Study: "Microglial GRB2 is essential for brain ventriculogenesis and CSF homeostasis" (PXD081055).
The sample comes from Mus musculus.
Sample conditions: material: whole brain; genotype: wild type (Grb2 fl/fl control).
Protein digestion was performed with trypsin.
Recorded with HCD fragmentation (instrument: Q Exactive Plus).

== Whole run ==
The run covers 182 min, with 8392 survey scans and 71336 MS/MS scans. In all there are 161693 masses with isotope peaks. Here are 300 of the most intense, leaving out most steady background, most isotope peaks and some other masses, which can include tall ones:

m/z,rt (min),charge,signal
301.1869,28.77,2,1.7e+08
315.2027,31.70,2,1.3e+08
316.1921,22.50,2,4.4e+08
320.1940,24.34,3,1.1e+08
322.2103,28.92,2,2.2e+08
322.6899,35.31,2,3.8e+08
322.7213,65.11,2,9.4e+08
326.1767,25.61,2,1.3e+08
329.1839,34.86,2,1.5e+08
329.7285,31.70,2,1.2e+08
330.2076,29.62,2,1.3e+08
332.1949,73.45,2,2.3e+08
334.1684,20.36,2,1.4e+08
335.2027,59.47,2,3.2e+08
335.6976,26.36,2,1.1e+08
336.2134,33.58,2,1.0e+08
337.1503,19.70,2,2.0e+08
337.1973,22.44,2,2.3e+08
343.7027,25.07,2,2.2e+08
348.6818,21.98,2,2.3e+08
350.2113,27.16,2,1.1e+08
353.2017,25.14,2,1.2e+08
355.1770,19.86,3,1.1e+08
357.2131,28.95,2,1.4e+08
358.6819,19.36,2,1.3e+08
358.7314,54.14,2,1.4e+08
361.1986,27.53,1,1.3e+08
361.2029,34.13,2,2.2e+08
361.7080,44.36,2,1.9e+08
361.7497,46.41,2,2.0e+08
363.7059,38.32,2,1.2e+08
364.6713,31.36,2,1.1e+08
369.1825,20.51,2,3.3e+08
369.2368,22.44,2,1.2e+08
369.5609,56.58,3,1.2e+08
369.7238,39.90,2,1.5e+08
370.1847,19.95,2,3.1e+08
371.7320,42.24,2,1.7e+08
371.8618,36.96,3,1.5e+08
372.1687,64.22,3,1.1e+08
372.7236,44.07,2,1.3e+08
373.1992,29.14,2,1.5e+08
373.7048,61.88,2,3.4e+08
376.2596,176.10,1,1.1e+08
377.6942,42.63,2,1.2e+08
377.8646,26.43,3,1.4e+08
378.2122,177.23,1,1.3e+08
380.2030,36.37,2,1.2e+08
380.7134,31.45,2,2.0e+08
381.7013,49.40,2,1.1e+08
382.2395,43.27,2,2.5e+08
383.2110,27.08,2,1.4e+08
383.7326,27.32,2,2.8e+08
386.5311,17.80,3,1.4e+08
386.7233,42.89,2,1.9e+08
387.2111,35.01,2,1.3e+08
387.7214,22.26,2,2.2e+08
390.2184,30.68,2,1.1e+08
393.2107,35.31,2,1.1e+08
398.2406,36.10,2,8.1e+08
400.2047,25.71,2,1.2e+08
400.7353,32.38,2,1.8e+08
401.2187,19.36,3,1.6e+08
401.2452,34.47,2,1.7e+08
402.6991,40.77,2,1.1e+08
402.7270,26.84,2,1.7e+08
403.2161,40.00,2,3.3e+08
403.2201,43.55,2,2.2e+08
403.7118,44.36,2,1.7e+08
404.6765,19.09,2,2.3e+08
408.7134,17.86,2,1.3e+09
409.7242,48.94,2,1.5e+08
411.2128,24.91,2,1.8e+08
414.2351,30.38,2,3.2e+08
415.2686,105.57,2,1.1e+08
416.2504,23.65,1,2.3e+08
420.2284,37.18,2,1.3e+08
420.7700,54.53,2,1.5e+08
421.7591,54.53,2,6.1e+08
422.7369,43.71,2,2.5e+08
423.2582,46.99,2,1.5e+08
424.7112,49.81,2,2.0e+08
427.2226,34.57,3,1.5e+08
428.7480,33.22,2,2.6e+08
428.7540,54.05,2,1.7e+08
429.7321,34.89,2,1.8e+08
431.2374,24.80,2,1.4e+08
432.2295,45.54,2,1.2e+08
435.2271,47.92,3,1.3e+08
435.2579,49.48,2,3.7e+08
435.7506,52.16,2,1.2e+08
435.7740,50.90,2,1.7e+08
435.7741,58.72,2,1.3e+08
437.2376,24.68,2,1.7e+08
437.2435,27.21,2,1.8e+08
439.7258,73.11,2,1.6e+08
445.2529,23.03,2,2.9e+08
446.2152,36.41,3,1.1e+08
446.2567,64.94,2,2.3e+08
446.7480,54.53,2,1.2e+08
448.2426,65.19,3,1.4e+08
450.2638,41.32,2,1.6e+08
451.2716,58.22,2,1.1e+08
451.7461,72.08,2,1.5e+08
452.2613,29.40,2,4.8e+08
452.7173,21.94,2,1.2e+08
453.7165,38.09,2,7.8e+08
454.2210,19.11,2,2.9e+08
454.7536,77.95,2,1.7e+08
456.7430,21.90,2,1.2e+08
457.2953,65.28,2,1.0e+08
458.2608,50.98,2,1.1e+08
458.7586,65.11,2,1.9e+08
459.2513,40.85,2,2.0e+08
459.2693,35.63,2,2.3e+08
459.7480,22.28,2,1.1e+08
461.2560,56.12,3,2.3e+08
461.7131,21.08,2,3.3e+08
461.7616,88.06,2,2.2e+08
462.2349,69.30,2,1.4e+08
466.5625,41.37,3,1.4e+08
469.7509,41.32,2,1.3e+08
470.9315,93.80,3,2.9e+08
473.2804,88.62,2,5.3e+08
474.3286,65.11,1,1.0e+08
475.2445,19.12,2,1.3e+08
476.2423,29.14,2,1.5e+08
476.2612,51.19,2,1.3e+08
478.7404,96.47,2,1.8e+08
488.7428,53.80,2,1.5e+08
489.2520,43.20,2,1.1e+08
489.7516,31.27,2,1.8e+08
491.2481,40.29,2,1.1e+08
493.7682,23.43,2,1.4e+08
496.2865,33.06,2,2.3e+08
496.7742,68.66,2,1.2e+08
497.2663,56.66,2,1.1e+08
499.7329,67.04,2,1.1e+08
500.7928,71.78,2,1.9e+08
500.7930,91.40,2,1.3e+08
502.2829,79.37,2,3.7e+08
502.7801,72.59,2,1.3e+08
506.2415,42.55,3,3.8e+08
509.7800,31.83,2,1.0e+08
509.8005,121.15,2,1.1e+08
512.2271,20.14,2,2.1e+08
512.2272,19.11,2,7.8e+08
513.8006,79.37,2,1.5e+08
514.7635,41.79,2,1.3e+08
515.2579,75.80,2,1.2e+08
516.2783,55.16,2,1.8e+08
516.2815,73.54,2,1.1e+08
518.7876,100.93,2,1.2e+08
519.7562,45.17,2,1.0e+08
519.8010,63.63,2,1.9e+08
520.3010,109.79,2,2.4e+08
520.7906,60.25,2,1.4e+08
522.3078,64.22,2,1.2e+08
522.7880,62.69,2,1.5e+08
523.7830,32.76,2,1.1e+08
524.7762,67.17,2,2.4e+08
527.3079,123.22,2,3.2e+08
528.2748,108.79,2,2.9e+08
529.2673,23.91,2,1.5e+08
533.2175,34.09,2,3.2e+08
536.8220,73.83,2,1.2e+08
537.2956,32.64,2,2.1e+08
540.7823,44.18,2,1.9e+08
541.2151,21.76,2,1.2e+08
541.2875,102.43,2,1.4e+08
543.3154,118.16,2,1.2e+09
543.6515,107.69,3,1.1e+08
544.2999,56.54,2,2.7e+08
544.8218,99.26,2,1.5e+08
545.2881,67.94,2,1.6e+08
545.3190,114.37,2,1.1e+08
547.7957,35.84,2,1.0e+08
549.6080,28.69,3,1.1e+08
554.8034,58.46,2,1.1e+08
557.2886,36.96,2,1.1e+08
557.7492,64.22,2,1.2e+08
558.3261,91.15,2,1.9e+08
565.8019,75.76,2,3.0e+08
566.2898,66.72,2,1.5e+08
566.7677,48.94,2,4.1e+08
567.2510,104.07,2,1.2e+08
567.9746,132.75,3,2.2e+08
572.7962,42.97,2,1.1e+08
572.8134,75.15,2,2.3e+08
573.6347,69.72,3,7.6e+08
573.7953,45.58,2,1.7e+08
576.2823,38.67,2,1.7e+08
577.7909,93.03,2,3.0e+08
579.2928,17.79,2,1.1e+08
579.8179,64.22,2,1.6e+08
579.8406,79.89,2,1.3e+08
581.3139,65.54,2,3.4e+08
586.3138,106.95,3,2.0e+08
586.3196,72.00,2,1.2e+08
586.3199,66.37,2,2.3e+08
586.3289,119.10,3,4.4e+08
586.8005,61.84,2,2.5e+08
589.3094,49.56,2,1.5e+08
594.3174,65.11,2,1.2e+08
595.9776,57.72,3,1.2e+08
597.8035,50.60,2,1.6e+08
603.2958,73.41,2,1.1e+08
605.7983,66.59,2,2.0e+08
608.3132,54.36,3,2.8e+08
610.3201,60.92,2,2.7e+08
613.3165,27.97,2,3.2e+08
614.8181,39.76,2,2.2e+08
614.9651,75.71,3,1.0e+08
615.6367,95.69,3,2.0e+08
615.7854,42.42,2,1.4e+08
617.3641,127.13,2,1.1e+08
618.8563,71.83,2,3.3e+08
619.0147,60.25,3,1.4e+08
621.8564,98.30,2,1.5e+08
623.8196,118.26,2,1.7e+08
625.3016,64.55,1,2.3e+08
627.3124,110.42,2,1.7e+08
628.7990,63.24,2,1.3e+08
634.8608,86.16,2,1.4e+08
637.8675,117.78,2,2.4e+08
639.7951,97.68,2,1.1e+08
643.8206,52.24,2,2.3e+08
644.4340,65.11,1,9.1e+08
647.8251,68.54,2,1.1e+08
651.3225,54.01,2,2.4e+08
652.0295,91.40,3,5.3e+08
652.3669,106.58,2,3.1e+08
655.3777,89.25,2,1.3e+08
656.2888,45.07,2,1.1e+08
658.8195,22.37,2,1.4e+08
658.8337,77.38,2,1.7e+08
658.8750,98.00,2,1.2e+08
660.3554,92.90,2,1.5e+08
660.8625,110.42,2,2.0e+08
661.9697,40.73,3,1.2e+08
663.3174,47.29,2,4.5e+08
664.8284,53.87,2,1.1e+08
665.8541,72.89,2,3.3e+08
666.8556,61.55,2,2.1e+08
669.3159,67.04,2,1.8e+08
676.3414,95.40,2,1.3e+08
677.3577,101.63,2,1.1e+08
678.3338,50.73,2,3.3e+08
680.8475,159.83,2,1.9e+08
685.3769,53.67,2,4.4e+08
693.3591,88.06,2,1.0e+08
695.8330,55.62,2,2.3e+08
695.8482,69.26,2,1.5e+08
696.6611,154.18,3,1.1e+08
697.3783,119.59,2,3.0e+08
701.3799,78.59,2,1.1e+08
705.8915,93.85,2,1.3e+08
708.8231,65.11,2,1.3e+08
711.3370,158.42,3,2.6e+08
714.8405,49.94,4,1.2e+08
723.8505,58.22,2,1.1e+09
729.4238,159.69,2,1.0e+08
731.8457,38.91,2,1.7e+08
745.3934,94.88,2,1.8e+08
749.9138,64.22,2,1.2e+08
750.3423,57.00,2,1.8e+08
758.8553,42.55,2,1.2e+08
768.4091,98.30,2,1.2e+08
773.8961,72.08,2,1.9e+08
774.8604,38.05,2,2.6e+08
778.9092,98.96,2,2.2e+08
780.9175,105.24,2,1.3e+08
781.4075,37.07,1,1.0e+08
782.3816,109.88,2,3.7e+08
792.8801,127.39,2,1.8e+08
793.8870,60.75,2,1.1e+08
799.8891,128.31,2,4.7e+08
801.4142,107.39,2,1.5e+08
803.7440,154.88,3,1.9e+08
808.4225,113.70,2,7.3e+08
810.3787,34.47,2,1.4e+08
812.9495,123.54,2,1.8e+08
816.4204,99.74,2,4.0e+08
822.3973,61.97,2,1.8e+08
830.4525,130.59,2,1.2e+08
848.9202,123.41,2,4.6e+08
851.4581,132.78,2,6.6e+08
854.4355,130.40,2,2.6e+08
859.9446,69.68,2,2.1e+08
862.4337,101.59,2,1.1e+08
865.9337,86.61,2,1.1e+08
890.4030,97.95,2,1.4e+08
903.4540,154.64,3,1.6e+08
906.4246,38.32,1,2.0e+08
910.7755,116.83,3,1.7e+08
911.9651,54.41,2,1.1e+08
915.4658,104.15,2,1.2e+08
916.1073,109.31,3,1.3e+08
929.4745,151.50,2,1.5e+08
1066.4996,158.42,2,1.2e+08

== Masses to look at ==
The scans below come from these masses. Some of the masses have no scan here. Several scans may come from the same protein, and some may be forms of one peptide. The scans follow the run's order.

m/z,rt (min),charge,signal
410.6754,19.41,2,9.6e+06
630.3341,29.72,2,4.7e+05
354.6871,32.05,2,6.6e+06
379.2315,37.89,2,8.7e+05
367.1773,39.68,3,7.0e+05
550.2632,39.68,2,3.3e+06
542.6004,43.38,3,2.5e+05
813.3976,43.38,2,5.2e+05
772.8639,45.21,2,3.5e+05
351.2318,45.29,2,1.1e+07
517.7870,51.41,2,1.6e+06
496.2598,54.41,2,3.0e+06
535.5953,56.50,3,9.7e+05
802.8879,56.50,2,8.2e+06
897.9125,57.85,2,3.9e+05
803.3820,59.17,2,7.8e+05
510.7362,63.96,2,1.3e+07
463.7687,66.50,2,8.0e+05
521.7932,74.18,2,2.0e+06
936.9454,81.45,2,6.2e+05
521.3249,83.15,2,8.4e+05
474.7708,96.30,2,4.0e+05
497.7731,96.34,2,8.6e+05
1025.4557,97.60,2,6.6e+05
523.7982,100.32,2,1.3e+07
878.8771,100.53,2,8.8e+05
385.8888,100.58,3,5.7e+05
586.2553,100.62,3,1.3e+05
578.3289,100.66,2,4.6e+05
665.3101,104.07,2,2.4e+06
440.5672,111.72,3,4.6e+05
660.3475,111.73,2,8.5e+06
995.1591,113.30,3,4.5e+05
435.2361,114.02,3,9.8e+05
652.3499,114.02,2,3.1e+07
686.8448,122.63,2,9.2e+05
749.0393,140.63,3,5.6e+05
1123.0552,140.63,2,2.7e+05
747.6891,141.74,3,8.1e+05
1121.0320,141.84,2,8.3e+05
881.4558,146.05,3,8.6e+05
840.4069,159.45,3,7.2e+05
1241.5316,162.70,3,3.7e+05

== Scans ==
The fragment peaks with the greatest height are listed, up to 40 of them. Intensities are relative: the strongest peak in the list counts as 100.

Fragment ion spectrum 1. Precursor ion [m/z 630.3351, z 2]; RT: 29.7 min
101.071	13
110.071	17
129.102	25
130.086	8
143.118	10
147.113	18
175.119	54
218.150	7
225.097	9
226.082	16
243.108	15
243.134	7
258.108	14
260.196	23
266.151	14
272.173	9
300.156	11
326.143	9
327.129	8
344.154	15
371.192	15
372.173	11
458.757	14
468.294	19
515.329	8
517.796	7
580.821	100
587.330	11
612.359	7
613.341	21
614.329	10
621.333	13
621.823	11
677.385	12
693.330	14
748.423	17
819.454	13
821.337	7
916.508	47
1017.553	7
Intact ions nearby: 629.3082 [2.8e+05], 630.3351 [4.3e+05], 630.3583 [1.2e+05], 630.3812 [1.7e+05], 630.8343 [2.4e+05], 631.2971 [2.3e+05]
Candidate: QNTPAASTTQLK
Posterior probability: 99%
From: Coiled-coil and C2 domain-containing protein 1A (Cc2d1a, Q8K1A6)
Fragment matches:
y9: 916.508
y1-H2O: 129.102
y2: 260.196
y1: 147.113
y7: 748.423
b2-NH3: 226.082
b3: 344.154
b2: 243.108
y9++: 458.757
a1: 101.071
parent-H2O++: 621.333
y8: 819.454
y6: 677.385
parent-NH3++: 621.823
b2-H2O: 225.097
b3-H2O: 326.143
y1-NH3: 130.086
b3-NH3: 327.129
y10: 1017.553

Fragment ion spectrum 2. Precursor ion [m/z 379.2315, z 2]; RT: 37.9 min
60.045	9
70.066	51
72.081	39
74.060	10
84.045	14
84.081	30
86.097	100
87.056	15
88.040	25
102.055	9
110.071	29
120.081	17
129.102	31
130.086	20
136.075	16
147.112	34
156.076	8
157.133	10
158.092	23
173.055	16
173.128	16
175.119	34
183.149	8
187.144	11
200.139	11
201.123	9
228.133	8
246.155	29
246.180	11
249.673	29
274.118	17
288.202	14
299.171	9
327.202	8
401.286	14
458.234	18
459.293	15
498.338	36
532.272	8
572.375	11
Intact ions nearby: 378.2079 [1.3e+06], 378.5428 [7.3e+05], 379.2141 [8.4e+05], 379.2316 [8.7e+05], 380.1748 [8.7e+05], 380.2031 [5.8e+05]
Candidate: NALNVVK
Posterior probability: 95%
From: C-Jun-amino-terminal kinase-interacting protein 3 (Mapk8ip3, Q9ESN9) (or a close relative)
Fragment matches:
Imm-L/I: 86.097
Imm-V: 72.081
y1: 147.112
y1-H2O: 129.102
Imm-K-NH3: 84.081
a2: 158.092
y1-NH3: 130.086
y4: 459.293
a1: 87.056
y5: 572.375
y2: 246.180
b3: 299.171
internal-LNV: 327.202

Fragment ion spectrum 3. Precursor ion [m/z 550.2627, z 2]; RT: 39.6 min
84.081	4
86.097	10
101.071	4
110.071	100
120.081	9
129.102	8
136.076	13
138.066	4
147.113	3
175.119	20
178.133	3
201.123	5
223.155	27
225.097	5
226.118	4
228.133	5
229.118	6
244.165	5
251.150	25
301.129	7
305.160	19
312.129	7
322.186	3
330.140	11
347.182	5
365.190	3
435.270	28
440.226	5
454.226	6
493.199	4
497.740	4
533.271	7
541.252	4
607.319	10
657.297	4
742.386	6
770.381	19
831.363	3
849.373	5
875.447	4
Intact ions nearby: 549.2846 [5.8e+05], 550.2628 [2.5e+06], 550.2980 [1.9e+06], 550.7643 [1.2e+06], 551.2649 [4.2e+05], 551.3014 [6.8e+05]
Candidate: HLNLEYHSS
Posterior probability: 99%
From: Isocitrate dehydrogenase [NAD] subunit, mitochondrial (Idh3b, Q91VA7)
Fragment matches:
Imm-H: 110.071
a2: 223.155
b2: 251.150
b6: 770.381
Imm-Y: 136.076
y3: 330.140
Imm-L/I: 86.097
b5: 607.319
y3-H2O: 312.129
internal-YH: 301.129
b7++: 454.226
a6: 742.386
internal-HS: 225.097
y7: 849.373
b3-H2O: 347.182
internal-LN: 228.133
parent-H2O++: 541.252
y4: 493.199
b8++: 497.740
y7-H2O: 831.363
b3: 365.190

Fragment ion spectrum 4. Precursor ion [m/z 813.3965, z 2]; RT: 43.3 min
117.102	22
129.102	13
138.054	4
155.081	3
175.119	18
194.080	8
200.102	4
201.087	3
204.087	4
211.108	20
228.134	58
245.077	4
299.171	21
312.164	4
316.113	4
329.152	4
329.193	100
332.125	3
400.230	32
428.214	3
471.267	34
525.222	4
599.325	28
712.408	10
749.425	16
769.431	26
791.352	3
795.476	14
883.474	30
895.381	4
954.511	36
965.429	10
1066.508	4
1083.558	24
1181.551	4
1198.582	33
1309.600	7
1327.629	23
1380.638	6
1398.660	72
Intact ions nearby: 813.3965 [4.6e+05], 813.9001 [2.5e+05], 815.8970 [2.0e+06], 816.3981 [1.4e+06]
Candidate: VQAEDEANGLQAAPGR
Posterior probability: 99%
From: CAP-Gly domain-containing linker protein 1 (Clip1, Q922J3)
Fragment matches:
y3: 329.193
y14: 1398.660
b2: 228.134
y10: 954.511
y5: 471.267
y12: 1198.582
y4: 400.230
y9: 883.474
y6: 599.325
y8: 769.431
y11: 1083.558
y13: 1327.629
b3: 299.171
b2-NH3: 211.108
y1: 175.119
y7: 712.408
y14-H2O: 1380.638
y3-NH3: 312.164
internal-AED: 316.113
internal-ED: 245.077
y12-NH3: 1181.551
internal-QA: 200.102
internal-AE: 201.087
b4: 428.214
internal-PG: 155.081

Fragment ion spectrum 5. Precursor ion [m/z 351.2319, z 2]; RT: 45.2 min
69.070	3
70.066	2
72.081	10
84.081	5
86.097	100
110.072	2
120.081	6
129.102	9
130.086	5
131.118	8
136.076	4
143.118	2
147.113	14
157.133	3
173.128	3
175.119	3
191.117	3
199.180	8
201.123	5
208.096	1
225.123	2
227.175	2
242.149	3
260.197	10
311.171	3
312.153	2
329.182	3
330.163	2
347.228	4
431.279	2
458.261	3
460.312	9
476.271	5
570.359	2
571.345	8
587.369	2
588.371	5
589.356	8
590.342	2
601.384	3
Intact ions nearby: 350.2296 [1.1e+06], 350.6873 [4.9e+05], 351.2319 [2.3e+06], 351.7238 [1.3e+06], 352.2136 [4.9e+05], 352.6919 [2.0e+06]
Candidate: IAGSIIK
Posterior probability: 99%
From: Fibrous sheath-interacting protein 2 (Fsip2, A2ARZ3)
Fragment matches:
Imm-L/I: 86.097
y1: 147.113
y2: 260.197
y1-H2O: 129.102
y4: 460.312
internal-II-CO: 199.180
y6-NH3: 571.345
y1-NH3: 130.086
Imm-K-NH3: 84.081
y6: 588.371
internal-SI: 201.123
b3: 242.149
internal-SI-CO: 173.128
b4: 329.182
b4-H2O: 311.171
a2: 157.133
y6-H2O: 570.359
internal-II: 227.175

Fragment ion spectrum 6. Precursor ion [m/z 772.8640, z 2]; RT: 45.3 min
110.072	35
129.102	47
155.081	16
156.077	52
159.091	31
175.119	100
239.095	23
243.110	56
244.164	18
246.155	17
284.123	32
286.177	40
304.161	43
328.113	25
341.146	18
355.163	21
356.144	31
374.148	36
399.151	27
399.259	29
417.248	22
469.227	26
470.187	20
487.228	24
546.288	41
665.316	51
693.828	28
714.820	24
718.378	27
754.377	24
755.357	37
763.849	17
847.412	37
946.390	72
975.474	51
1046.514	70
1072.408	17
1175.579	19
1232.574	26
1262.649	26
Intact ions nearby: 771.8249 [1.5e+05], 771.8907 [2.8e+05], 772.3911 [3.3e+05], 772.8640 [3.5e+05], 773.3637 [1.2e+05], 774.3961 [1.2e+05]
Candidate: SAGPGEAQETEELAR
Posterior probability: 99%
From: Cadherin EGF LAG seven-pass G-type receptor 2 (Celsr2, Q9R0M0)
Fragment matches:
y1: 175.119
y9: 1046.514
y12++: 665.316
y8: 975.474
y7: 847.412
internal-PGE: 284.123
y13++: 693.828
y6: 718.378
y11: 1232.574
internal-PGEA: 355.163
internal-GPGE: 341.146
y2: 246.155
parent-H2O++: 763.849
Probably mixed in: DPDAAKPEDWDER, charge 2, m/z 772.34; its peaks: y2 304.161, b3 328.113, b4 399.151, b5 470.187, y7 946.390

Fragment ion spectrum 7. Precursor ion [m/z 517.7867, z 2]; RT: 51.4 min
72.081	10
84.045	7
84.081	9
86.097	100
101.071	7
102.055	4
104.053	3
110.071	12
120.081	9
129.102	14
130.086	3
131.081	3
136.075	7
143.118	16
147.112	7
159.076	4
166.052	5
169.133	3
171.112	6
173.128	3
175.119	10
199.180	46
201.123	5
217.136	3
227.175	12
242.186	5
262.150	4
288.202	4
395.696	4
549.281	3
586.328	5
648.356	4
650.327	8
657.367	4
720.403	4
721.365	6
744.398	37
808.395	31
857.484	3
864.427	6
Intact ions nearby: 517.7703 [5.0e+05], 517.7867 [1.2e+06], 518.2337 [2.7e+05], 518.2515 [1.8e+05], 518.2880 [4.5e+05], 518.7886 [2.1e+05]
Candidate: LLSATNM[+15.9949]LR
Posterior probability: 99%
From: Isocitrate dehydrogenase [NAD] subunit, mitochondrial (Idh3b, Q91VA7)
Fragment matches:
Imm-L/I: 86.097
a2: 199.180
y7-CH4SO: 744.398
y7: 808.395
b2: 227.175
y1: 175.119
y5: 650.327
y6: 721.365
internal-LS: 201.123
y5-CH4SO: 586.328
y6-CH4SO: 657.367
internal-SA: 159.076
y7-H2O++: 395.696
y2: 288.202
y4: 549.281
internal-SA-CO: 131.081
Imm-M: 104.053
internal-LS-CO: 173.128
y8-CH4SO: 857.484

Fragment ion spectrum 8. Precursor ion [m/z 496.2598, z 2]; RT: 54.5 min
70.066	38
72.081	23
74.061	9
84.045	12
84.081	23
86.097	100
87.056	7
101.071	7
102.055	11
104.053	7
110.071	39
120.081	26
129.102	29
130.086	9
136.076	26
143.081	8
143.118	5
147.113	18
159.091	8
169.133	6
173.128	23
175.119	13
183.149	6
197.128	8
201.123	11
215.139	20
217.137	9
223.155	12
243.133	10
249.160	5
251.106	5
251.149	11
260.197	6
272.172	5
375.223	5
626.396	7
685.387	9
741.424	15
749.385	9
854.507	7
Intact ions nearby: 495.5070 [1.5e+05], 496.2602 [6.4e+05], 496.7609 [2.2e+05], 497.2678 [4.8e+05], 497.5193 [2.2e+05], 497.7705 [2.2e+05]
Candidate: LENLM[+15.9949]LDK
Posterior probability: 90%
From: RAC-gamma serine/threonine-protein kinase (Akt3, Q9WUA6) (or a close relative)
Fragment matches:
Imm-L/I: 86.097
y1-H2O: 129.102
Imm-K-NH3: 84.081
a2: 215.139
y1: 147.113
Imm-E-H2O: 84.045
Imm-E: 102.055
b2: 243.133
y1-NH3: 130.086
y6: 749.385
y6-CH4SO: 685.387
Imm-M: 104.053
Imm-N: 87.056
y3: 375.223

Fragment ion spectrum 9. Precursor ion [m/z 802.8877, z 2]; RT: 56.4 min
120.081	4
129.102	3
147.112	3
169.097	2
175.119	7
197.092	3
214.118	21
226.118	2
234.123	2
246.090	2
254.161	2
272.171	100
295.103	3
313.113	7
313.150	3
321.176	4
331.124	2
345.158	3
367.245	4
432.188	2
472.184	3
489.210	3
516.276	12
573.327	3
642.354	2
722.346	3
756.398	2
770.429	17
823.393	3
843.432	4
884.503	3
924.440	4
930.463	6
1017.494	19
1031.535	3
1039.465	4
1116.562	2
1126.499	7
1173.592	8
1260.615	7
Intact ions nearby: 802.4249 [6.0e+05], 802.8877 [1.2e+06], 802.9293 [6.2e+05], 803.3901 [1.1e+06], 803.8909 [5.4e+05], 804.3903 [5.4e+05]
Candidate: VNMSGVSSSNGVVDPR
Posterior probability: 99%
From: Ubiquitin-conjugating enzyme E2 variant 1 (Ube2v1, Q9CZY3)
Fragment matches:
y2: 272.171
b2: 214.118
y10: 1017.494
y12: 1173.592
y13: 1260.615
y1: 175.119
y9: 930.463
y8: 843.432
b3: 345.158
b5-NH3: 472.184
b2-NH3: 197.092
b5: 489.210
internal-NM: 246.090
b4: 432.188
y11: 1116.562
y6: 642.354
y2-H2O: 254.161
y7: 756.398
Probably mixed in: ESNFSDTTTNWSSK, charge 2, m/z 802.35; its peaks: y1 147.112, y3 321.176, b3 331.124, y6 722.346, y7 823.393, y8 924.440, y9 1039.465, y10 1126.499

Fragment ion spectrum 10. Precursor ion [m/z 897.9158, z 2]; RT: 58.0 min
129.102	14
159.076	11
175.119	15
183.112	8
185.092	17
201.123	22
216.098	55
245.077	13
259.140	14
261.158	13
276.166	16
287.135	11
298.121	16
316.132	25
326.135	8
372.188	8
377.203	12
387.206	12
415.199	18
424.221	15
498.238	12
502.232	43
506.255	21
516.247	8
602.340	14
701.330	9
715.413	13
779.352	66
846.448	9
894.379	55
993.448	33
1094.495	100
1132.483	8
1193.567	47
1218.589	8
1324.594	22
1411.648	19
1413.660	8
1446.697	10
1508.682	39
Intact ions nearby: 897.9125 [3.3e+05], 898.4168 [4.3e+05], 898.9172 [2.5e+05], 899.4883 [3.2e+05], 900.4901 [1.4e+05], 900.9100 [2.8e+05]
Candidate: TGGAPSMVTVDGTDTETR
Posterior probability: 99%
From: Tenascin (Tnc, Q80YX1)
Fragment matches:
y10: 1094.495
y7: 779.352
b3: 216.098
y8: 894.379
y11: 1193.567
y14: 1508.682
y9: 993.448
internal-PSM: 316.132
y12: 1324.594
internal-VT: 201.123
y4: 506.255
y13: 1411.648
internal-PSMV: 415.199
internal-PS: 185.092
internal-PSM-H2O: 298.121
y2: 276.166
y1: 175.119
y2-NH3: 259.140
b4: 287.135
b2: 159.076
b8: 701.330
internal-VT-H2O: 183.112
internal-PSMVT: 516.247

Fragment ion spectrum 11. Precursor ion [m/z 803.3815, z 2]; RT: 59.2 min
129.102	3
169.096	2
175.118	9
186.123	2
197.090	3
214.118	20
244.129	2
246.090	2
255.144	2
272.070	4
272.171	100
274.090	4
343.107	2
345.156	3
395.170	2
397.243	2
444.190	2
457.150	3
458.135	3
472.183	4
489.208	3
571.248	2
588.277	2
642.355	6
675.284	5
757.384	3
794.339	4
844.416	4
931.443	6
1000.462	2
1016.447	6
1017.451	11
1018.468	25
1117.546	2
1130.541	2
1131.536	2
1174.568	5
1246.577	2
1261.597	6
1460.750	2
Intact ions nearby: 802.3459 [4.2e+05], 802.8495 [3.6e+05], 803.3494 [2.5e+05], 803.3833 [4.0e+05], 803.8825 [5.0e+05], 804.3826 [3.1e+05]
Against scan 9, this peptide measures about 0.99 Da heavier. Shared peaks include scan 9's b2, b3, b5, y1, y2 and y6. Shifted by that mass: that scan's y7 to 757.384, y8 to 844.416, y9 to 931.443, y10 to 1018.468, y11 to 1117.546.
Candidate: VNMSGVSSSN[+0.9840]GVVDPR
Posterior probability: 99%
From: Ubiquitin-conjugating enzyme E2 variant 1 (Ube2v1, Q9CZY3)
Fragment matches:
y2: 272.171
y10: 1018.468
b2: 214.118
y1: 175.118
y6: 642.355
y9: 931.443
y13: 1261.597
y12: 1174.568
y8: 844.416
b5-NH3: 472.183
b5: 489.208
b2-NH3: 197.090
y7: 757.384
b3: 345.156
b6-NH3: 571.248
internal-NM: 246.090
y10-H2O: 1000.462
y2-NH3: 255.144
y11: 1117.546
a2: 186.123
internal-SGV: 244.129
b6: 588.277

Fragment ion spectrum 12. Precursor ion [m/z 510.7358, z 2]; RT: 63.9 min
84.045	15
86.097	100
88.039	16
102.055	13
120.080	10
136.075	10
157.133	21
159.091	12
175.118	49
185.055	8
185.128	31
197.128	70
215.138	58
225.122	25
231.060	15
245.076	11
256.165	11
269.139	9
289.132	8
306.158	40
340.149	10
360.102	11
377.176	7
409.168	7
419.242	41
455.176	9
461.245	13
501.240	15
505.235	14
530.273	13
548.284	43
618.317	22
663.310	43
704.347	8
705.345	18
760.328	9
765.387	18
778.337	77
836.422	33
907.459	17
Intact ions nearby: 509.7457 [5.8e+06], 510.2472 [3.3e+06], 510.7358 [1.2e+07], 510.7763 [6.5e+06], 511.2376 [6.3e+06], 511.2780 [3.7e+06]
Candidate: ELDDELMR
Posterior probability: 99%
From: Ketimine reductase mu-crystallin (Crym, O54983)
Fragment matches:
Imm-L/I: 86.097
y6: 778.337
a2: 215.138
y1: 175.118
y5: 663.310
y4: 548.284
y3: 419.242
y2: 306.158
b2-H2O: 225.122
Imm-D: 88.039
internal-DD: 231.060
Imm-E-H2O: 84.045
y4-H2O: 530.273
a1: 102.055
internal-DDE: 360.102
internal-DE: 245.076
b3-H2O: 340.149
y6-H2O: 760.328
b4-H2O: 455.176
y2-NH3: 289.132

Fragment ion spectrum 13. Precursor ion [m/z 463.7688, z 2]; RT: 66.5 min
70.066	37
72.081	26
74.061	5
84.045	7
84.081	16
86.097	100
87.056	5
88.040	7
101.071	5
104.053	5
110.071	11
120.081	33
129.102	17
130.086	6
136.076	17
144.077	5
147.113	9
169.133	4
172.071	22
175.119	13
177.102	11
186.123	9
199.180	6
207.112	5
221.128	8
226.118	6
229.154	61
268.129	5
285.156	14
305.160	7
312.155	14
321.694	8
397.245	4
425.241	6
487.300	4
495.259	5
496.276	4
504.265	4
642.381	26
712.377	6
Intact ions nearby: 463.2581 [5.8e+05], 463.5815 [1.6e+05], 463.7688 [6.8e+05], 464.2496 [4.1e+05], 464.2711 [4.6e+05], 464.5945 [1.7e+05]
Candidate: NGLPVDIAK
Posterior probability: 90%
From: Coiled-coil and C2 domain-containing protein 1A (Cc2d1a, Q8K1A6)
Fragment matches:
Imm-L/I: 86.097
Imm-P: 70.066
Imm-V: 72.081
y6: 642.381
b2: 172.071
y1-H2O: 129.102
Imm-K-NH3: 84.081
internal-PVD: 312.155
b3: 285.156
y1: 147.113
y6++: 321.694
Imm-D: 88.040
y1-NH3: 130.086
internal-LPVD: 425.241
a2: 144.077
b3-NH3: 268.129
a1: 87.056
internal-PVDIA: 496.276

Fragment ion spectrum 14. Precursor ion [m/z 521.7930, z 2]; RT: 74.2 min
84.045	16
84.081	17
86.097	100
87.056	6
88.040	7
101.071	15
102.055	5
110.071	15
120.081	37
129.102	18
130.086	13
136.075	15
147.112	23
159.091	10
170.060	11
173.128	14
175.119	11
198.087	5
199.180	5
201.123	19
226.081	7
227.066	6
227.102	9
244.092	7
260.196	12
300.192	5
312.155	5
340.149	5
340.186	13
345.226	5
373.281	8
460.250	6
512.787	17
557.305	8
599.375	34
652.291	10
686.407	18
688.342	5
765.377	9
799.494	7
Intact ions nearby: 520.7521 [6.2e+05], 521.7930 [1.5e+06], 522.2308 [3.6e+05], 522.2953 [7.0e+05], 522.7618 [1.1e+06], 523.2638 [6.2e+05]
Candidate: QDLSPELLK
Posterior probability: 99%
From: Rab3 GTPase-activating protein non-catalytic subunit (Rab3gap2, Q8BMG7)
Fragment matches:
Imm-L/I: 86.097
y5: 599.375
y1: 147.112
internal-LS: 201.123
y1-H2O: 129.102
y6: 686.407
parent-H2O++: 512.787
Imm-K-NH3: 84.081
Imm-E-H2O: 84.045
a1: 101.071
internal-LS-CO: 173.128
internal-PEL: 340.186
y1-NH3: 130.086
y2: 260.196
b6-H2O: 652.291
b7-H2O: 765.377
internal-PE: 227.102
y3: 373.281
y7: 799.494
b2-H2O: 226.081
Imm-D: 88.040
b2: 244.092
b2-NH3: 227.066
b3-NH3: 340.149
Imm-E: 102.055
y5++: 300.192
Probably mixed in: DIQMPDGIR, charge 2, m/z 522.76; its peaks: y1 175.119, y3 345.226, y4 460.250, y5 557.305, y6 688.342

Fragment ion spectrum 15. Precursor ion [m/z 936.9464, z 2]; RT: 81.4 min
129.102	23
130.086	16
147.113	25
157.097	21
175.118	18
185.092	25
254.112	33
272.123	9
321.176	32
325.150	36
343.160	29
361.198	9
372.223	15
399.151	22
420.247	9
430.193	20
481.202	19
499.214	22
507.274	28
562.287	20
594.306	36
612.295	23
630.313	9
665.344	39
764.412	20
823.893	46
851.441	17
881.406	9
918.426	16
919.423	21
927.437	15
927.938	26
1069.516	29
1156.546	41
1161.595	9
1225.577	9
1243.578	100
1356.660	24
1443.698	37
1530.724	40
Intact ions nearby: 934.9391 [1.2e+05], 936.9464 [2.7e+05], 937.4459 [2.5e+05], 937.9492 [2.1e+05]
Candidate: SPSASSLSSMSSVASSVSSK
Posterior probability: 99%
From: CAP-Gly domain-containing linker protein 1 (Clip1, Q922J3)
Fragment matches:
y13: 1243.578
y12: 1156.546
y16: 1530.724
y7: 665.344
y15: 1443.698
b4-H2O: 325.150
y6: 594.306
b3-H2O: 254.112
y3: 321.176
b4: 343.160
y11: 1069.516
y5: 507.274
parent-H2O++: 927.938
y1: 147.113
b2: 185.092
y14: 1356.660
y1-H2O: 129.102
b7-H2O: 612.295
b6-H2O: 499.214
a2: 157.097
b5: 430.193
y8: 764.412
y9: 851.441
y1-NH3: 130.086
b7: 630.313
y13-H2O: 1225.577
y4: 420.247
b3: 272.123

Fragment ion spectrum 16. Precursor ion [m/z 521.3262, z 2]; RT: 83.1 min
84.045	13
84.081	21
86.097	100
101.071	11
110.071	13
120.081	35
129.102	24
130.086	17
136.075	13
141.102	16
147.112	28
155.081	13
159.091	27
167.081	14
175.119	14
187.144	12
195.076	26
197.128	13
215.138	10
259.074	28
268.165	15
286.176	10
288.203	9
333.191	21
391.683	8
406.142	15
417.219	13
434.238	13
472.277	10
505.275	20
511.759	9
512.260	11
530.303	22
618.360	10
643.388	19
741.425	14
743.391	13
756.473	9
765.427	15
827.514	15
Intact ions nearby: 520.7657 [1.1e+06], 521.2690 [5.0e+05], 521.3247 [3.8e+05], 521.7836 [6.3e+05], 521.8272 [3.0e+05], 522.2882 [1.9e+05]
Candidate: ITALLIAGNR
Posterior probability: 99%
From: C-Jun-amino-terminal kinase-interacting protein 3 (Mapk8ip3, Q9ESN9)
Fragment matches:
Imm-L/I: 86.097
y5: 530.303
y6: 643.388
b3-H2O: 268.165
y8: 827.514
y1: 175.119
y4: 417.219
b2-H2O: 197.128
a2: 187.144
b2: 215.138
b3: 286.176
y7: 756.473
Probably mixed in: QM[+15.9949]FLATWK, charge 2, m/z 520.77; its peaks: y1 147.112, y2 333.191, y3 434.238, y4 505.275, y5 618.360, y6 765.427

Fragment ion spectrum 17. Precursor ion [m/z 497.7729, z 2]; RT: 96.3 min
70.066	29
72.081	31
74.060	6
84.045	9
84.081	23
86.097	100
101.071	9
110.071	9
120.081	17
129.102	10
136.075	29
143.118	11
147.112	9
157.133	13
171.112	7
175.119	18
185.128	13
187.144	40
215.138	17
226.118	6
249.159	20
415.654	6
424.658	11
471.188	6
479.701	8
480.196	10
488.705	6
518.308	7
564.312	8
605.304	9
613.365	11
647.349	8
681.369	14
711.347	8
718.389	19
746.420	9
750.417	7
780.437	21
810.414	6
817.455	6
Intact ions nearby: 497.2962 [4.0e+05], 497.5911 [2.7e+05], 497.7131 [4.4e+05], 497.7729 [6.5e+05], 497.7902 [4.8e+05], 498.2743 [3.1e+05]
Candidate: IAVM[+15.9949]ELFR
Posterior probability: 75%
From: DNA damage-binding protein 1 (Ddb1, Q3U1J4), if the peptide is right
Fragment matches:
Imm-L/I: 86.097
Imm-V: 72.081
y1: 175.119
Imm-F: 120.081
b2: 185.128
a2: 157.133
y6-CH4SO: 746.420
Imm-E-H2O: 84.045
y4: 564.312
y5-CH4SO: 647.349
y5: 711.347
y7-CH4SO: 817.455
y6: 810.414

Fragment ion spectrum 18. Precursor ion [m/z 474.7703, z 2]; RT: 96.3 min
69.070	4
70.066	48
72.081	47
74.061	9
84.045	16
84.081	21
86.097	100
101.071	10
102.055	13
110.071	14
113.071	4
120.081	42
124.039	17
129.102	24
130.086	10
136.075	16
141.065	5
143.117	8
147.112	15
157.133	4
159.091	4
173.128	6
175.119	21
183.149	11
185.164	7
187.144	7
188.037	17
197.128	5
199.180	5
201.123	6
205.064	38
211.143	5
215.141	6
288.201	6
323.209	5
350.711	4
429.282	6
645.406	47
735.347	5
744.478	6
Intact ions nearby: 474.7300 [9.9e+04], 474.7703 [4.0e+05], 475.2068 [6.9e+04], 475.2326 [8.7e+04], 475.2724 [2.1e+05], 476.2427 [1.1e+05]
Candidate: GM[+15.9949]VPILFR
Posterior probability: 90%
From: Mitochondrial nicotinamide adenine dinucleotide transporter SLC25A51 (Slc25a51, Q5HZI9)
Fragment matches:
Imm-L/I: 86.097
Imm-P: 70.066
y5: 645.406
Imm-V: 72.081
Imm-F: 120.081
b2: 205.064
y1: 175.119
internal-PI-CO: 183.149
y6: 744.478
internal-PI: 211.143
internal-VP: 197.128
y5++: 323.209
b2-CH4SO: 141.065

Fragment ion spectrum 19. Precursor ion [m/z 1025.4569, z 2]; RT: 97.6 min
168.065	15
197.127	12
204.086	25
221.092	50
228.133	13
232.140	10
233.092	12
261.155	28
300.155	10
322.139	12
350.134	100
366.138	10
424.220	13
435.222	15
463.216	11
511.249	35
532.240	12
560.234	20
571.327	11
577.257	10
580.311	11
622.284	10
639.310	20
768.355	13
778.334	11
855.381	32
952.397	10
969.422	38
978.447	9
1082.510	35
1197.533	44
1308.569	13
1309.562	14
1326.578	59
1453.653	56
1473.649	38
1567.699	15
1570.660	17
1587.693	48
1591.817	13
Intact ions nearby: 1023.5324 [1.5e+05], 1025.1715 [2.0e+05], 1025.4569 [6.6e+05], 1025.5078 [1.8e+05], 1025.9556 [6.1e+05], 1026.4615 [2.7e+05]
Candidate: YGEINFEDLNSEQSYNK
Posterior probability: 99%
From: Retinol dehydrogenase 14 (Rdh14, Q9ERI6)
Fragment matches:
b3: 350.134
y11: 1326.578
b2: 221.092
y13: 1587.693
y10: 1197.533
y8: 969.422
y12: 1473.649
y4: 511.249
y9: 1082.510
y7: 855.381
y2: 261.155
y5: 639.310
b5-NH3: 560.234
y13-NH3: 1570.660
a4: 435.222
y11-NH3: 1309.562
y6: 768.355
y3: 424.220
y11-H2O: 1308.569
internal-IN: 228.133
a3: 322.139
b4: 463.216
internal-GEI: 300.155
y5-NH3: 622.284
b5: 577.257
y8-NH3: 952.397

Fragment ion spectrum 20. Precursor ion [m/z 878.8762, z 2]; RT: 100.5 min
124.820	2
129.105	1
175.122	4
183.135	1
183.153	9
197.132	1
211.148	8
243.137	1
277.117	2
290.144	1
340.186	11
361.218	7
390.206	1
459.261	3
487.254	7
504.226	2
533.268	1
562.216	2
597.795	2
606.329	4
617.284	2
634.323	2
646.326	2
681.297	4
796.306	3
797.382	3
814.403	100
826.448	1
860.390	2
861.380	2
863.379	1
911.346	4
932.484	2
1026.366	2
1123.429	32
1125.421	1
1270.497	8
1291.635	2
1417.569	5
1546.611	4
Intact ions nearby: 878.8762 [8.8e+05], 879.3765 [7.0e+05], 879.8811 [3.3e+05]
Candidate: PLEFFPDDDC[+57.0215]TSSAR
Posterior probability: 99%
From: C-Jun-amino-terminal kinase-interacting protein 3 (Mapk8ip3, Q9ESN9)
Fragment matches:
y10: 1123.429
b3: 340.186
a2: 183.153
y11: 1270.497
b2: 211.148
b4: 487.254
y12: 1417.569
y8: 911.346
y1: 175.122
y6: 681.297
y13: 1546.611
a5: 606.329
a4: 459.261
y10++: 562.216
y9: 1026.366
internal-EF: 277.117
b5: 634.323

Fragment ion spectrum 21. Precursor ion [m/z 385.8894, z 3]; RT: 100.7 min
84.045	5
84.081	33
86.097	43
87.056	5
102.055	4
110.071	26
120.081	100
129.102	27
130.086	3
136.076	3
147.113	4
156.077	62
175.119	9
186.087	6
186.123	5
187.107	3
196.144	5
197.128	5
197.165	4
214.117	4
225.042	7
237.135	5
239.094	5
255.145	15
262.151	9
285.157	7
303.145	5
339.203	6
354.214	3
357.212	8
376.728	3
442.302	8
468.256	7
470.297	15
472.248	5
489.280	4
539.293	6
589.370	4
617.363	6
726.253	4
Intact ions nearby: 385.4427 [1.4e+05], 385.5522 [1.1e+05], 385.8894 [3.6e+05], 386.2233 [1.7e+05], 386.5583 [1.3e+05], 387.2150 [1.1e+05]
Candidate: KLDLFANVVH
Posterior probability: 99%
From: Isocitrate dehydrogenase [NAD] subunit, mitochondrial (Idh3b, Q91VA7)
Fragment matches:
Imm-F: 120.081
y1: 156.077
Imm-L/I: 86.097
Imm-K-NH3: 84.081
Imm-H: 110.071
b4: 470.297
y2: 255.145
a4: 442.302
b3: 357.212
y4: 468.256
internal-ANV: 285.157
y5: 539.293
b5: 617.363
internal-AN: 186.087
b3-H2O: 339.203
Imm-N: 87.056
internal-NV-CO: 186.123
y2-H2O: 237.135
a5: 589.370
internal-NV: 214.117
y3: 354.214

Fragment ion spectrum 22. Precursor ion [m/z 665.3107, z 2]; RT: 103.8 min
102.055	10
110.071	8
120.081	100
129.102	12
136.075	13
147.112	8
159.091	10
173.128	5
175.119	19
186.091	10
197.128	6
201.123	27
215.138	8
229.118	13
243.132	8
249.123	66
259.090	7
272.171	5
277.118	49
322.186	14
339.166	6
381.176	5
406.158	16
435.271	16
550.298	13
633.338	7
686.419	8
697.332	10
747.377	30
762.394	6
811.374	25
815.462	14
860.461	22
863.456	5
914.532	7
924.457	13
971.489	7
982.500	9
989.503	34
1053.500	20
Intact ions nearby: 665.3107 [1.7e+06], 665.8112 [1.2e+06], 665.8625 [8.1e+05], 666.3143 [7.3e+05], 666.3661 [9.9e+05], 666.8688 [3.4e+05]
Candidate: FEELNM[+15.9949]DLFR
Posterior probability: 99%
From: Endoplasmic reticulum chaperone BiP (Hspa5, P20029)
Fragment matches:
Imm-F: 120.081
a2: 249.123
b2: 277.118
y8-CH4SO: 989.503
y6-CH4SO: 747.377
internal-DL-CO: 201.123
y6: 811.374
y7-CH4SO: 860.461
y8: 1053.500
y1: 175.119
b3: 406.158
y3: 435.271
y2: 322.186
internal-DL: 229.118
y7: 924.457
y4: 550.298
Imm-E: 102.055
y5: 697.332
internal-EL-CO: 215.138
internal-EL: 243.132
y5-CH4SO: 633.338
internal-EE: 259.090

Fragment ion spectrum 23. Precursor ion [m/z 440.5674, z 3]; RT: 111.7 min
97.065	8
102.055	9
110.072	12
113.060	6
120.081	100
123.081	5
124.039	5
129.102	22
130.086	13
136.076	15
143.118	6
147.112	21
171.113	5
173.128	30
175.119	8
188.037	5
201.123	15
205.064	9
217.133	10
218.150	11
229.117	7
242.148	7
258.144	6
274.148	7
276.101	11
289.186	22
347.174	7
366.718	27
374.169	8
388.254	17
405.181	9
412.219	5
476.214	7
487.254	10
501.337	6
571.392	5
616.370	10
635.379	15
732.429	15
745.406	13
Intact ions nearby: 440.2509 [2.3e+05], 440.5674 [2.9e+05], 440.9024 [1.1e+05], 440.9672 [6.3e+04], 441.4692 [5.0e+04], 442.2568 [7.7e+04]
Candidate: SLGM[+15.9949]AVEDLVAAK
Posterior probability: 99%
From: Ketimine reductase mu-crystallin (Crym, O54983)
Fragment matches:
a2: 173.128
y3: 289.186
y1-H2O: 129.102
y1: 147.112
y4: 388.254
b2: 201.123
y1-NH3: 130.086
y7: 745.406
internal-GM[+15.9949]A: 276.101
y2: 218.150
y6: 616.370
Imm-E: 102.055
b4: 405.181
internal-VAA: 242.148
b5: 476.214
y5: 501.337
b3: 258.144
b5-CH4SO: 412.219

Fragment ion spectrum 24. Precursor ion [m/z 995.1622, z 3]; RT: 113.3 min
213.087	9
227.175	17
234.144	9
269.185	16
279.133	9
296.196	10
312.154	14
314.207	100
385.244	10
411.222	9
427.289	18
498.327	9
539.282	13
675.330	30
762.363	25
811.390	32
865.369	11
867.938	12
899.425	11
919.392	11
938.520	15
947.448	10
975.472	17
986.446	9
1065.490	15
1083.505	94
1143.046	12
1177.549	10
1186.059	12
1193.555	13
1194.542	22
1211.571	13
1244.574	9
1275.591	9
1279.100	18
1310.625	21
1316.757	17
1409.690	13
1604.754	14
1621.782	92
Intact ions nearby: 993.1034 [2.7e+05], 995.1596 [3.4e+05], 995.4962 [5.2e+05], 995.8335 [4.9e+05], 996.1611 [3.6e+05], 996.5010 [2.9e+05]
Candidate: SLLLADSNGYTNLPDVVQPSHSPTENSK
Posterior probability: 99%
From: Misshapen-like kinase 1 (Mink1, Q9JM52)
Fragment matches:
b3: 314.207
y10: 1083.505
y15: 1621.782
y15++: 811.390
y6: 675.330
y7: 762.363
y11-NH3: 1194.542
y12: 1310.625
y24++: 1279.100
b4: 427.289
internal-LL: 227.175
y18++: 975.472
y10-H2O: 1065.490
y15-NH3: 1604.754
internal-PDV: 312.154
internal-PDVVQ: 539.282
y11-H2O: 1193.555
y11: 1211.571
y13: 1409.690
y16++: 867.938
y22++: 1186.059
y8: 899.425
b3-H2O: 296.196
y22-NH3++: 1177.549
y9: 986.446
b5: 498.327
internal-PDVV: 411.222
internal-PD: 213.087
y2: 234.144

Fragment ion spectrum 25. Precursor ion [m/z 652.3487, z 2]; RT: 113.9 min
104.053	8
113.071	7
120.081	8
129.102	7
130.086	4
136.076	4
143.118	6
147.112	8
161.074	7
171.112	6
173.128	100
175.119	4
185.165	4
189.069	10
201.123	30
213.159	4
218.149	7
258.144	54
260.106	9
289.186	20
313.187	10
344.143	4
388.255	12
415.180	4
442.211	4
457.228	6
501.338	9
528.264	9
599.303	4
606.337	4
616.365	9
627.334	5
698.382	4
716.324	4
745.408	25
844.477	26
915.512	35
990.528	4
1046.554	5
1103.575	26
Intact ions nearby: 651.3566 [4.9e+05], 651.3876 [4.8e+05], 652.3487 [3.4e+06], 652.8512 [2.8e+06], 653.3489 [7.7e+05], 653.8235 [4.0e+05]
Compared with scan 23, this peptide measures about 16.00 Da lighter. Recurring here: scan 23's b3, y1, y2, y3, y4, y5, y6 and y7.
Candidate: SLGMAVEDLVAAK
Posterior probability: 99%
From: Ketimine reductase mu-crystallin (Crym, O54983)
Fragment matches:
a2: 173.128
b3: 258.144
y9: 915.512
b2: 201.123
y11: 1103.575
y8: 844.477
y7: 745.408
y3: 289.186
y4: 388.255
internal-GM: 189.069
y5: 501.338
y6: 616.365
internal-GMA: 260.106
Imm-M: 104.053
y1: 147.112
y1-H2O: 129.102
internal-GM-CO: 161.074
y2: 218.149
internal-VEDL: 457.228
internal-LG: 171.112
internal-LG-CO: 143.118
y10: 1046.554
y1-NH3: 130.086
internal-LV: 213.159
internal-LV-CO: 185.165
internal-AVED: 415.180
b5-H2O: 442.211
internal-VED: 344.143

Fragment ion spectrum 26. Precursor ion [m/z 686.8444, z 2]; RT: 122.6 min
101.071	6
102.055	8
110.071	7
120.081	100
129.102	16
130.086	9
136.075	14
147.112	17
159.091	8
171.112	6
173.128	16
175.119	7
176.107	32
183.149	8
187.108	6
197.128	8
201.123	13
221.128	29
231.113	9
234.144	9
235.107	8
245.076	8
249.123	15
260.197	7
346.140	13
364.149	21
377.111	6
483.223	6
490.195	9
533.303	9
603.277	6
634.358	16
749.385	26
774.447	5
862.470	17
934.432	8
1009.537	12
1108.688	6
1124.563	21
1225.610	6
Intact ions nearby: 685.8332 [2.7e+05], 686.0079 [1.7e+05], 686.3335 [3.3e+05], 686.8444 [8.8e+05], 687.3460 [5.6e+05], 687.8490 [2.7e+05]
Candidate: FTDFIDTC[+57.0215]LIK
Posterior probability: 99%
From: Misshapen-like kinase 1 (Mink1, Q9JM52)
Fragment matches:
Imm-F: 120.081
a2: 221.128
y6: 749.385
y9: 1124.563
b3: 364.149
y7: 862.470
y1: 147.112
y1-H2O: 129.102
y5: 634.358
b2: 249.123
b3-H2O: 346.140
y8: 1009.537
y1-NH3: 130.086
b2-H2O: 231.113
internal-IDTC[+57.0215]: 490.195
y2: 260.197
y10: 1225.610
internal-DTC[+57.0215]: 377.111

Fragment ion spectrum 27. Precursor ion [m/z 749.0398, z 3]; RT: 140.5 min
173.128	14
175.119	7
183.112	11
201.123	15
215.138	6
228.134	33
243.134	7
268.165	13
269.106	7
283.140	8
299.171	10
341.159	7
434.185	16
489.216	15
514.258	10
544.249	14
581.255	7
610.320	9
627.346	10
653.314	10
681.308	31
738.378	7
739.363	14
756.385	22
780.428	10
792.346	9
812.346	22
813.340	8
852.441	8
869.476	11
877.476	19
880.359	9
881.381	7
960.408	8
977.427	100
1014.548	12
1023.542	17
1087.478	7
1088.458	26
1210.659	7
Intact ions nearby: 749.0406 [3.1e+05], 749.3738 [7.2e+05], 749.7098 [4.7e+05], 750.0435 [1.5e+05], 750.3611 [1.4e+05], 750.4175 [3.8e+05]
Candidate: LNATNIELATVQPGQNFHMF
Posterior probability: 99%
From: Proteasome subunit alpha type-5 (Psma5, Q9Z2U1)
Fragment matches:
y8: 977.427
b2: 228.134
internal-PGQNFH: 681.308
y9-NH3: 1088.458
b7: 756.385
b10-H2O: 1023.542
y3: 434.185
y8++: 489.216
internal-TV: 201.123
b7-NH3: 739.363
internal-PGQNF: 544.249
internal-TV-CO: 173.128
b8: 869.476
internal-TV-H2O: 183.112
b3: 299.171
b6: 627.346
b5: 514.258
y11++: 653.314
b6-NH3: 610.320
b8-NH3: 852.441
internal-QPG: 283.140
y8-NH3: 960.408
internal-IE: 243.134
internal-HM: 269.106
y4: 581.255
b7-H2O: 738.378
internal-IE-CO: 215.138

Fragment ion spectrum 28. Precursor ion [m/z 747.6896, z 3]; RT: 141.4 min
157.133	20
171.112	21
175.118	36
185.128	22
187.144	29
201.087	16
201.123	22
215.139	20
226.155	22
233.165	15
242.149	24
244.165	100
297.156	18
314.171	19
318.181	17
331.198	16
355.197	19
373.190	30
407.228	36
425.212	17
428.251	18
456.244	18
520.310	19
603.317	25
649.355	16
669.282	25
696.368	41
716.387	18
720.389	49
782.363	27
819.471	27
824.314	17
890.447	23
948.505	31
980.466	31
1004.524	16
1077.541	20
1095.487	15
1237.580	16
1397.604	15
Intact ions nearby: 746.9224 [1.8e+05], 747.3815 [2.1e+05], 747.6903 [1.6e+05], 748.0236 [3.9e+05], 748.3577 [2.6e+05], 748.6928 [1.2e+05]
Candidate: LGDGLFLQC[+57.0215]C[+57.0215]EEVAELYPK
Posterior probability: 99%
From: Isocitrate dehydrogenase [NAD] subunit, mitochondrial (Idh3b, Q91VA7)
Fragment matches:
y2: 244.165
y6: 720.389
y3: 407.228
y8: 948.505
y7: 819.471
b6: 603.317
internal-LQ: 242.149
y2-H2O: 226.155
b2: 171.112
y9: 1077.541
internal-AEL: 314.171
y4: 520.310
b5: 456.244
b7: 716.387
a5: 428.251
internal-GLF: 318.181
y5: 649.355
internal-AE: 201.087
y10: 1237.580
y11: 1397.604

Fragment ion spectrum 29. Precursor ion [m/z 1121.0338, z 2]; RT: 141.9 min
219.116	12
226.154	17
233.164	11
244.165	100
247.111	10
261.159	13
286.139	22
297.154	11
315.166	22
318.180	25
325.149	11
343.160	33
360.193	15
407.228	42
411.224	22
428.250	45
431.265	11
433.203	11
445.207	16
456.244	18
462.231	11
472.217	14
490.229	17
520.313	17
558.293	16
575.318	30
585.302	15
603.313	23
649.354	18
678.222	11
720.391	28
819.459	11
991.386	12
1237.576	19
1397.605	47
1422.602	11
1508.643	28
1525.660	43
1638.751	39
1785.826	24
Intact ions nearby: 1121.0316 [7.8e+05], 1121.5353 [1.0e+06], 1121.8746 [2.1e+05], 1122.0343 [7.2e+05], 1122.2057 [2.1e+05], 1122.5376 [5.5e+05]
Same neutral mass as scan 28, at another charge and at about the same time. Recurring here: that scan's y2, y3, y4, y5, y6, y7, y10 and y11.
Candidate: LGDGLFLQC[+57.0215]C[+57.0215]EEVAELYPK
Posterior probability: 99%
From: Isocitrate dehydrogenase [NAD] subunit, mitochondrial (Idh3b, Q91VA7)
Fragment matches:
y2: 244.165
y11: 1397.605
a5: 428.250
y12: 1525.660
y3: 407.228
y13: 1638.751
b4: 343.160
a6: 575.318
y6: 720.391
y12-NH3: 1508.643
internal-GLF: 318.180
y14: 1785.826
b6: 603.313
b3: 286.139
a4: 315.166
y10: 1237.576
b5: 456.244
y5: 649.354
y4: 520.313
y2-H2O: 226.154
b6-H2O: 585.302
internal-LF: 261.159
b4-H2O: 325.149
internal-LF-CO: 233.164
y7: 819.459
internal-GLFL: 431.265
b12: 1422.602

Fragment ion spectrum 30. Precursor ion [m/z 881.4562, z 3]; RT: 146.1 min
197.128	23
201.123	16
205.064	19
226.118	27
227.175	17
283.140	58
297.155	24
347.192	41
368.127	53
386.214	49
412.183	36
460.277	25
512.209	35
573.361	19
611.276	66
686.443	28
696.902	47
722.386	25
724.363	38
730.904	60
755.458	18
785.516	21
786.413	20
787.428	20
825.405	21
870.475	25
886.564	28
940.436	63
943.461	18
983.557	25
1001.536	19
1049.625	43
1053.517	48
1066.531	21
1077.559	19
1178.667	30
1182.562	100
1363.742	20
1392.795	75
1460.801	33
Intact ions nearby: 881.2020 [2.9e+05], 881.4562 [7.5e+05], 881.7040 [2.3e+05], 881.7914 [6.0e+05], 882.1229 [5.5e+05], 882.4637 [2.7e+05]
Candidate: DATSHVLTDLEPGQEYTVLLIAEK
Posterior probability: 99%
From: Tenascin (Tnc, Q80YX1)
Fragment matches:
b11: 1182.562
b6: 611.276
b9: 940.436
y13++: 730.904
internal-PGQ: 283.140
b10: 1053.517
y9: 1049.625
y3: 347.192
b7: 724.363
internal-EPGQ: 412.183
b5: 512.209
y13: 1460.801
y10: 1178.667
y8: 886.564
y6: 686.443
y13-NH3++: 722.386
y4: 460.277
y7: 785.516
b8: 825.405
y14-H2O++: 786.413
y12: 1363.742
y5: 573.361
internal-LL: 227.175
internal-TV: 201.123

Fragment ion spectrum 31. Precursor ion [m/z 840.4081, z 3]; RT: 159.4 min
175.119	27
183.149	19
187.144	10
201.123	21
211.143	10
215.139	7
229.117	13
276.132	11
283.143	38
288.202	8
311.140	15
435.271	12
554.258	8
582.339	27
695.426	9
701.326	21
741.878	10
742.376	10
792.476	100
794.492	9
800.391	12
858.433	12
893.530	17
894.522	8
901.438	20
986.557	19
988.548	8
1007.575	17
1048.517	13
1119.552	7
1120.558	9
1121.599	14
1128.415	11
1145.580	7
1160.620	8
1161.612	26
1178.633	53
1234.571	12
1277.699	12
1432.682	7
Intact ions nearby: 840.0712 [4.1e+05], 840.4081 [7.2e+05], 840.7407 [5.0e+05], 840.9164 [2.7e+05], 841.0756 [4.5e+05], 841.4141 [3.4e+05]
Candidate: AGFVLDEGLANPTDAFTVFYSER
Posterior probability: 90%
From: N-acyl-aliphatic-L-amino acid amidohydrolase (Acy1, A0A0R4J050)
Fragment matches:
y1: 175.119
y5: 701.326
y7: 901.438
y8: 1048.517
y6: 800.391
y10: 1234.571
b3: 276.132
y9 iso1: 1120.558
y4: 554.258
y9: 1119.552
y12: 1432.682
Probably mixed in: FYTEDGNWDLVGNNTPIFFIR, charge 3, m/z 840.07; its peaks: y2 288.202, b2 311.140, y3 435.271, y4 582.339, y5 695.426, y6 792.476, y7 893.530, y10 1178.633, y11 1277.699

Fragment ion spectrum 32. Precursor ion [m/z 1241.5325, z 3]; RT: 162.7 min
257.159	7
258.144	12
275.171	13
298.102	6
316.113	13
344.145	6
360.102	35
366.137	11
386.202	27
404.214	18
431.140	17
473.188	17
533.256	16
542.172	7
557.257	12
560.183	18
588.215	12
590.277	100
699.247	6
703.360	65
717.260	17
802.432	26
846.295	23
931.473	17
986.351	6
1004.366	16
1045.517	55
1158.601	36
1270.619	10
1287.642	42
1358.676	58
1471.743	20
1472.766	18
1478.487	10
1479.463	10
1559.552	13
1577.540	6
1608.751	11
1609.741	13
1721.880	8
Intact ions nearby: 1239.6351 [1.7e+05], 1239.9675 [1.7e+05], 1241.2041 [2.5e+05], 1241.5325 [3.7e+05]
Candidate: DLDEDEEGTDEDDVEADEDLLAELNEVLGEEQK at M+2
Posterior probability: 99%
From: Coiled-coil and C2 domain-containing protein 1A (Cc2d1a, Q8K1A6)
Fragment matches:
y5: 590.277
y6: 703.360
y12: 1358.676
y9: 1045.517
y11: 1287.642
y10: 1158.601
internal-DED: 360.102
y3-H2O: 386.202
y7: 802.432
b7: 846.295
y3: 404.214
y8: 931.473
internal-DEEG: 431.140
b4: 473.188
b6: 717.260
b9: 1004.366
y4: 533.256
internal-EEG: 316.113
y2: 275.171
b14-H2O: 1559.552
y2-NH3: 258.144
b5: 588.215
y11-NH3: 1270.619
b13: 1478.487
y2-H2O: 257.159
b6-H2O: 699.247
b3: 344.145
b9-H2O: 986.351
internal-EEG-H2O: 298.102

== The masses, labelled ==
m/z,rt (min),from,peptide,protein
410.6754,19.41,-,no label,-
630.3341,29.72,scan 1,QNTPAASTTQLK,Cc2d1a
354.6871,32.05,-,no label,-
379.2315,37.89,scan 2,NALNVVK,Mapk8ip3 (or a close relative)
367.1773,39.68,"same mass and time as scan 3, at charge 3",HLNLEYHSS,Idh3b
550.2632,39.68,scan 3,HLNLEYHSS,Idh3b
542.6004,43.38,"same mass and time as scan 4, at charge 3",VQAEDEANGLQAAPGR,Clip1
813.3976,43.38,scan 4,VQAEDEANGLQAAPGR,Clip1
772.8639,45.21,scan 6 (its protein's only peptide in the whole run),SAGPGEAQETEELAR,Celsr2 (rests on one peptide)
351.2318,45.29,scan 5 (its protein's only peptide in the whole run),IAGSIIK,Fsip2 (rests on one peptide)
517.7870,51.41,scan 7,LLSATNM[+15.9949]LR,Idh3b
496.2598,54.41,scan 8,LENLM[+15.9949]LDK,Akt3 (or a close relative)
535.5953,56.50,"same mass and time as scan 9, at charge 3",VNMSGVSSSNGVVDPR,Ube2v1
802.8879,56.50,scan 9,VNMSGVSSSNGVVDPR,Ube2v1
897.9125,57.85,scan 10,TGGAPSMVTVDGTDTETR,Tnc
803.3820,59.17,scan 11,VNMSGVSSSN[+0.9840]GVVDPR,Ube2v1
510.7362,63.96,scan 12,ELDDELMR,Crym
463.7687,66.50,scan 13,NGLPVDIAK,Cc2d1a
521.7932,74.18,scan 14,QDLSPELLK,Rab3gap2
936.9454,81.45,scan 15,SPSASSLSSMSSVASSVSSK,Clip1
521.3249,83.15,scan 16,ITALLIAGNR,Mapk8ip3
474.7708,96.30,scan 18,GM[+15.9949]VPILFR,Slc25a51
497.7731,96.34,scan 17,IAVM[+15.9949]ELFR (uncertain),"Ddb1, if the peptide is right"
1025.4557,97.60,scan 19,YGEINFEDLNSEQSYNK,Rdh14
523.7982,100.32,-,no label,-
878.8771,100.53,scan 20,PLEFFPDDDC[+57.0215]TSSAR,Mapk8ip3
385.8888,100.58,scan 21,KLDLFANVVH,Idh3b
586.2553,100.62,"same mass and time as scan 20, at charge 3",PLEFFPDDDC[+57.0215]TSSAR,Mapk8ip3
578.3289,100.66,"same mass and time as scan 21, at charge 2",KLDLFANVVH,Idh3b
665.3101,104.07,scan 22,FEELNM[+15.9949]DLFR,Hspa5
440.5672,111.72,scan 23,SLGM[+15.9949]AVEDLVAAK,Crym
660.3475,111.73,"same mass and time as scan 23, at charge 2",SLGM[+15.9949]AVEDLVAAK,Crym
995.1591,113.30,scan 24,SLLLADSNGYTNLPDVVQPSHSPTENSK,Mink1
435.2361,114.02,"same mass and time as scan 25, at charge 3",SLGMAVEDLVAAK,Crym
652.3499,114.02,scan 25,SLGMAVEDLVAAK,Crym
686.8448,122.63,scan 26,FTDFIDTC[+57.0215]LIK,Mink1
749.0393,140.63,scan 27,LNATNIELATVQPGQNFHMF,Psma5
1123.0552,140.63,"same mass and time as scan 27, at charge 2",LNATNIELATVQPGQNFHMF,Psma5
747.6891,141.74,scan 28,LGDGLFLQC[+57.0215]C[+57.0215]EEVAELYPK,Idh3b
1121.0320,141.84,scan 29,LGDGLFLQC[+57.0215]C[+57.0215]EEVAELYPK,Idh3b
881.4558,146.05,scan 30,DATSHVLTDLEPGQEYTVLLIAEK,Tnc
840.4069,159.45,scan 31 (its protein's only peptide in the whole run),AGFVLDEGLANPTDAFTVFYSER,Acy1 (rests on one peptide)
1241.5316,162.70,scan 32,DLDEDEEGTDEDDVEADEDLLAELNEVLGEEQK at M+2,Cc2d1a

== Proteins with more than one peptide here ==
- Scans 1, 13 and 32: 3 peptides of Coiled-coil and C2 domain-containing protein 1A (Cc2d1a, Q8K1A6). These scans cover residues 83-115, 446-457 and 532-540 of its 943 residues.
- Scans 2, 16 and 20: 3 peptides of C-Jun-amino-terminal kinase-interacting protein 3 (Mapk8ip3, Q9ESN9). These scans cover residues 436-442, 626-640 and 1148-1157 of its 1337 residues. 1 of the peptides could also come from a close relative.
- Scans 3, 7, 21, 28 and 29: 4 peptides of Isocitrate dehydrogenase [NAD] subunit, mitochondrial (Idh3b, Q91VA7). These scans cover residues 134-143, 223-241 and 325-342 of its 384 residues.
- Scans 4 and 15: 2 peptides of CAP-Gly domain-containing linker protein 1 (Clip1, Q922J3). These scans cover residues 128-143 and 309-328 of its 1391 residues.
- Scans 10 and 30: 2 peptides of Tenascin (Tnc, Q80YX1). These scans cover residues 1034-1057 and 1657-1674 of its 2110 residues.
- Scans 12, 23 and 25: 2 peptides of Ketimine reductase mu-crystallin (Crym, O54983). These scans cover residues 234-241 and 291-303 of its 313 residues.
- Scans 24 and 26: 2 peptides of Misshapen-like kinase 1 (Mink1, Q9JM52). These scans cover residues 262-272 and 873-900 of its 1308 residues.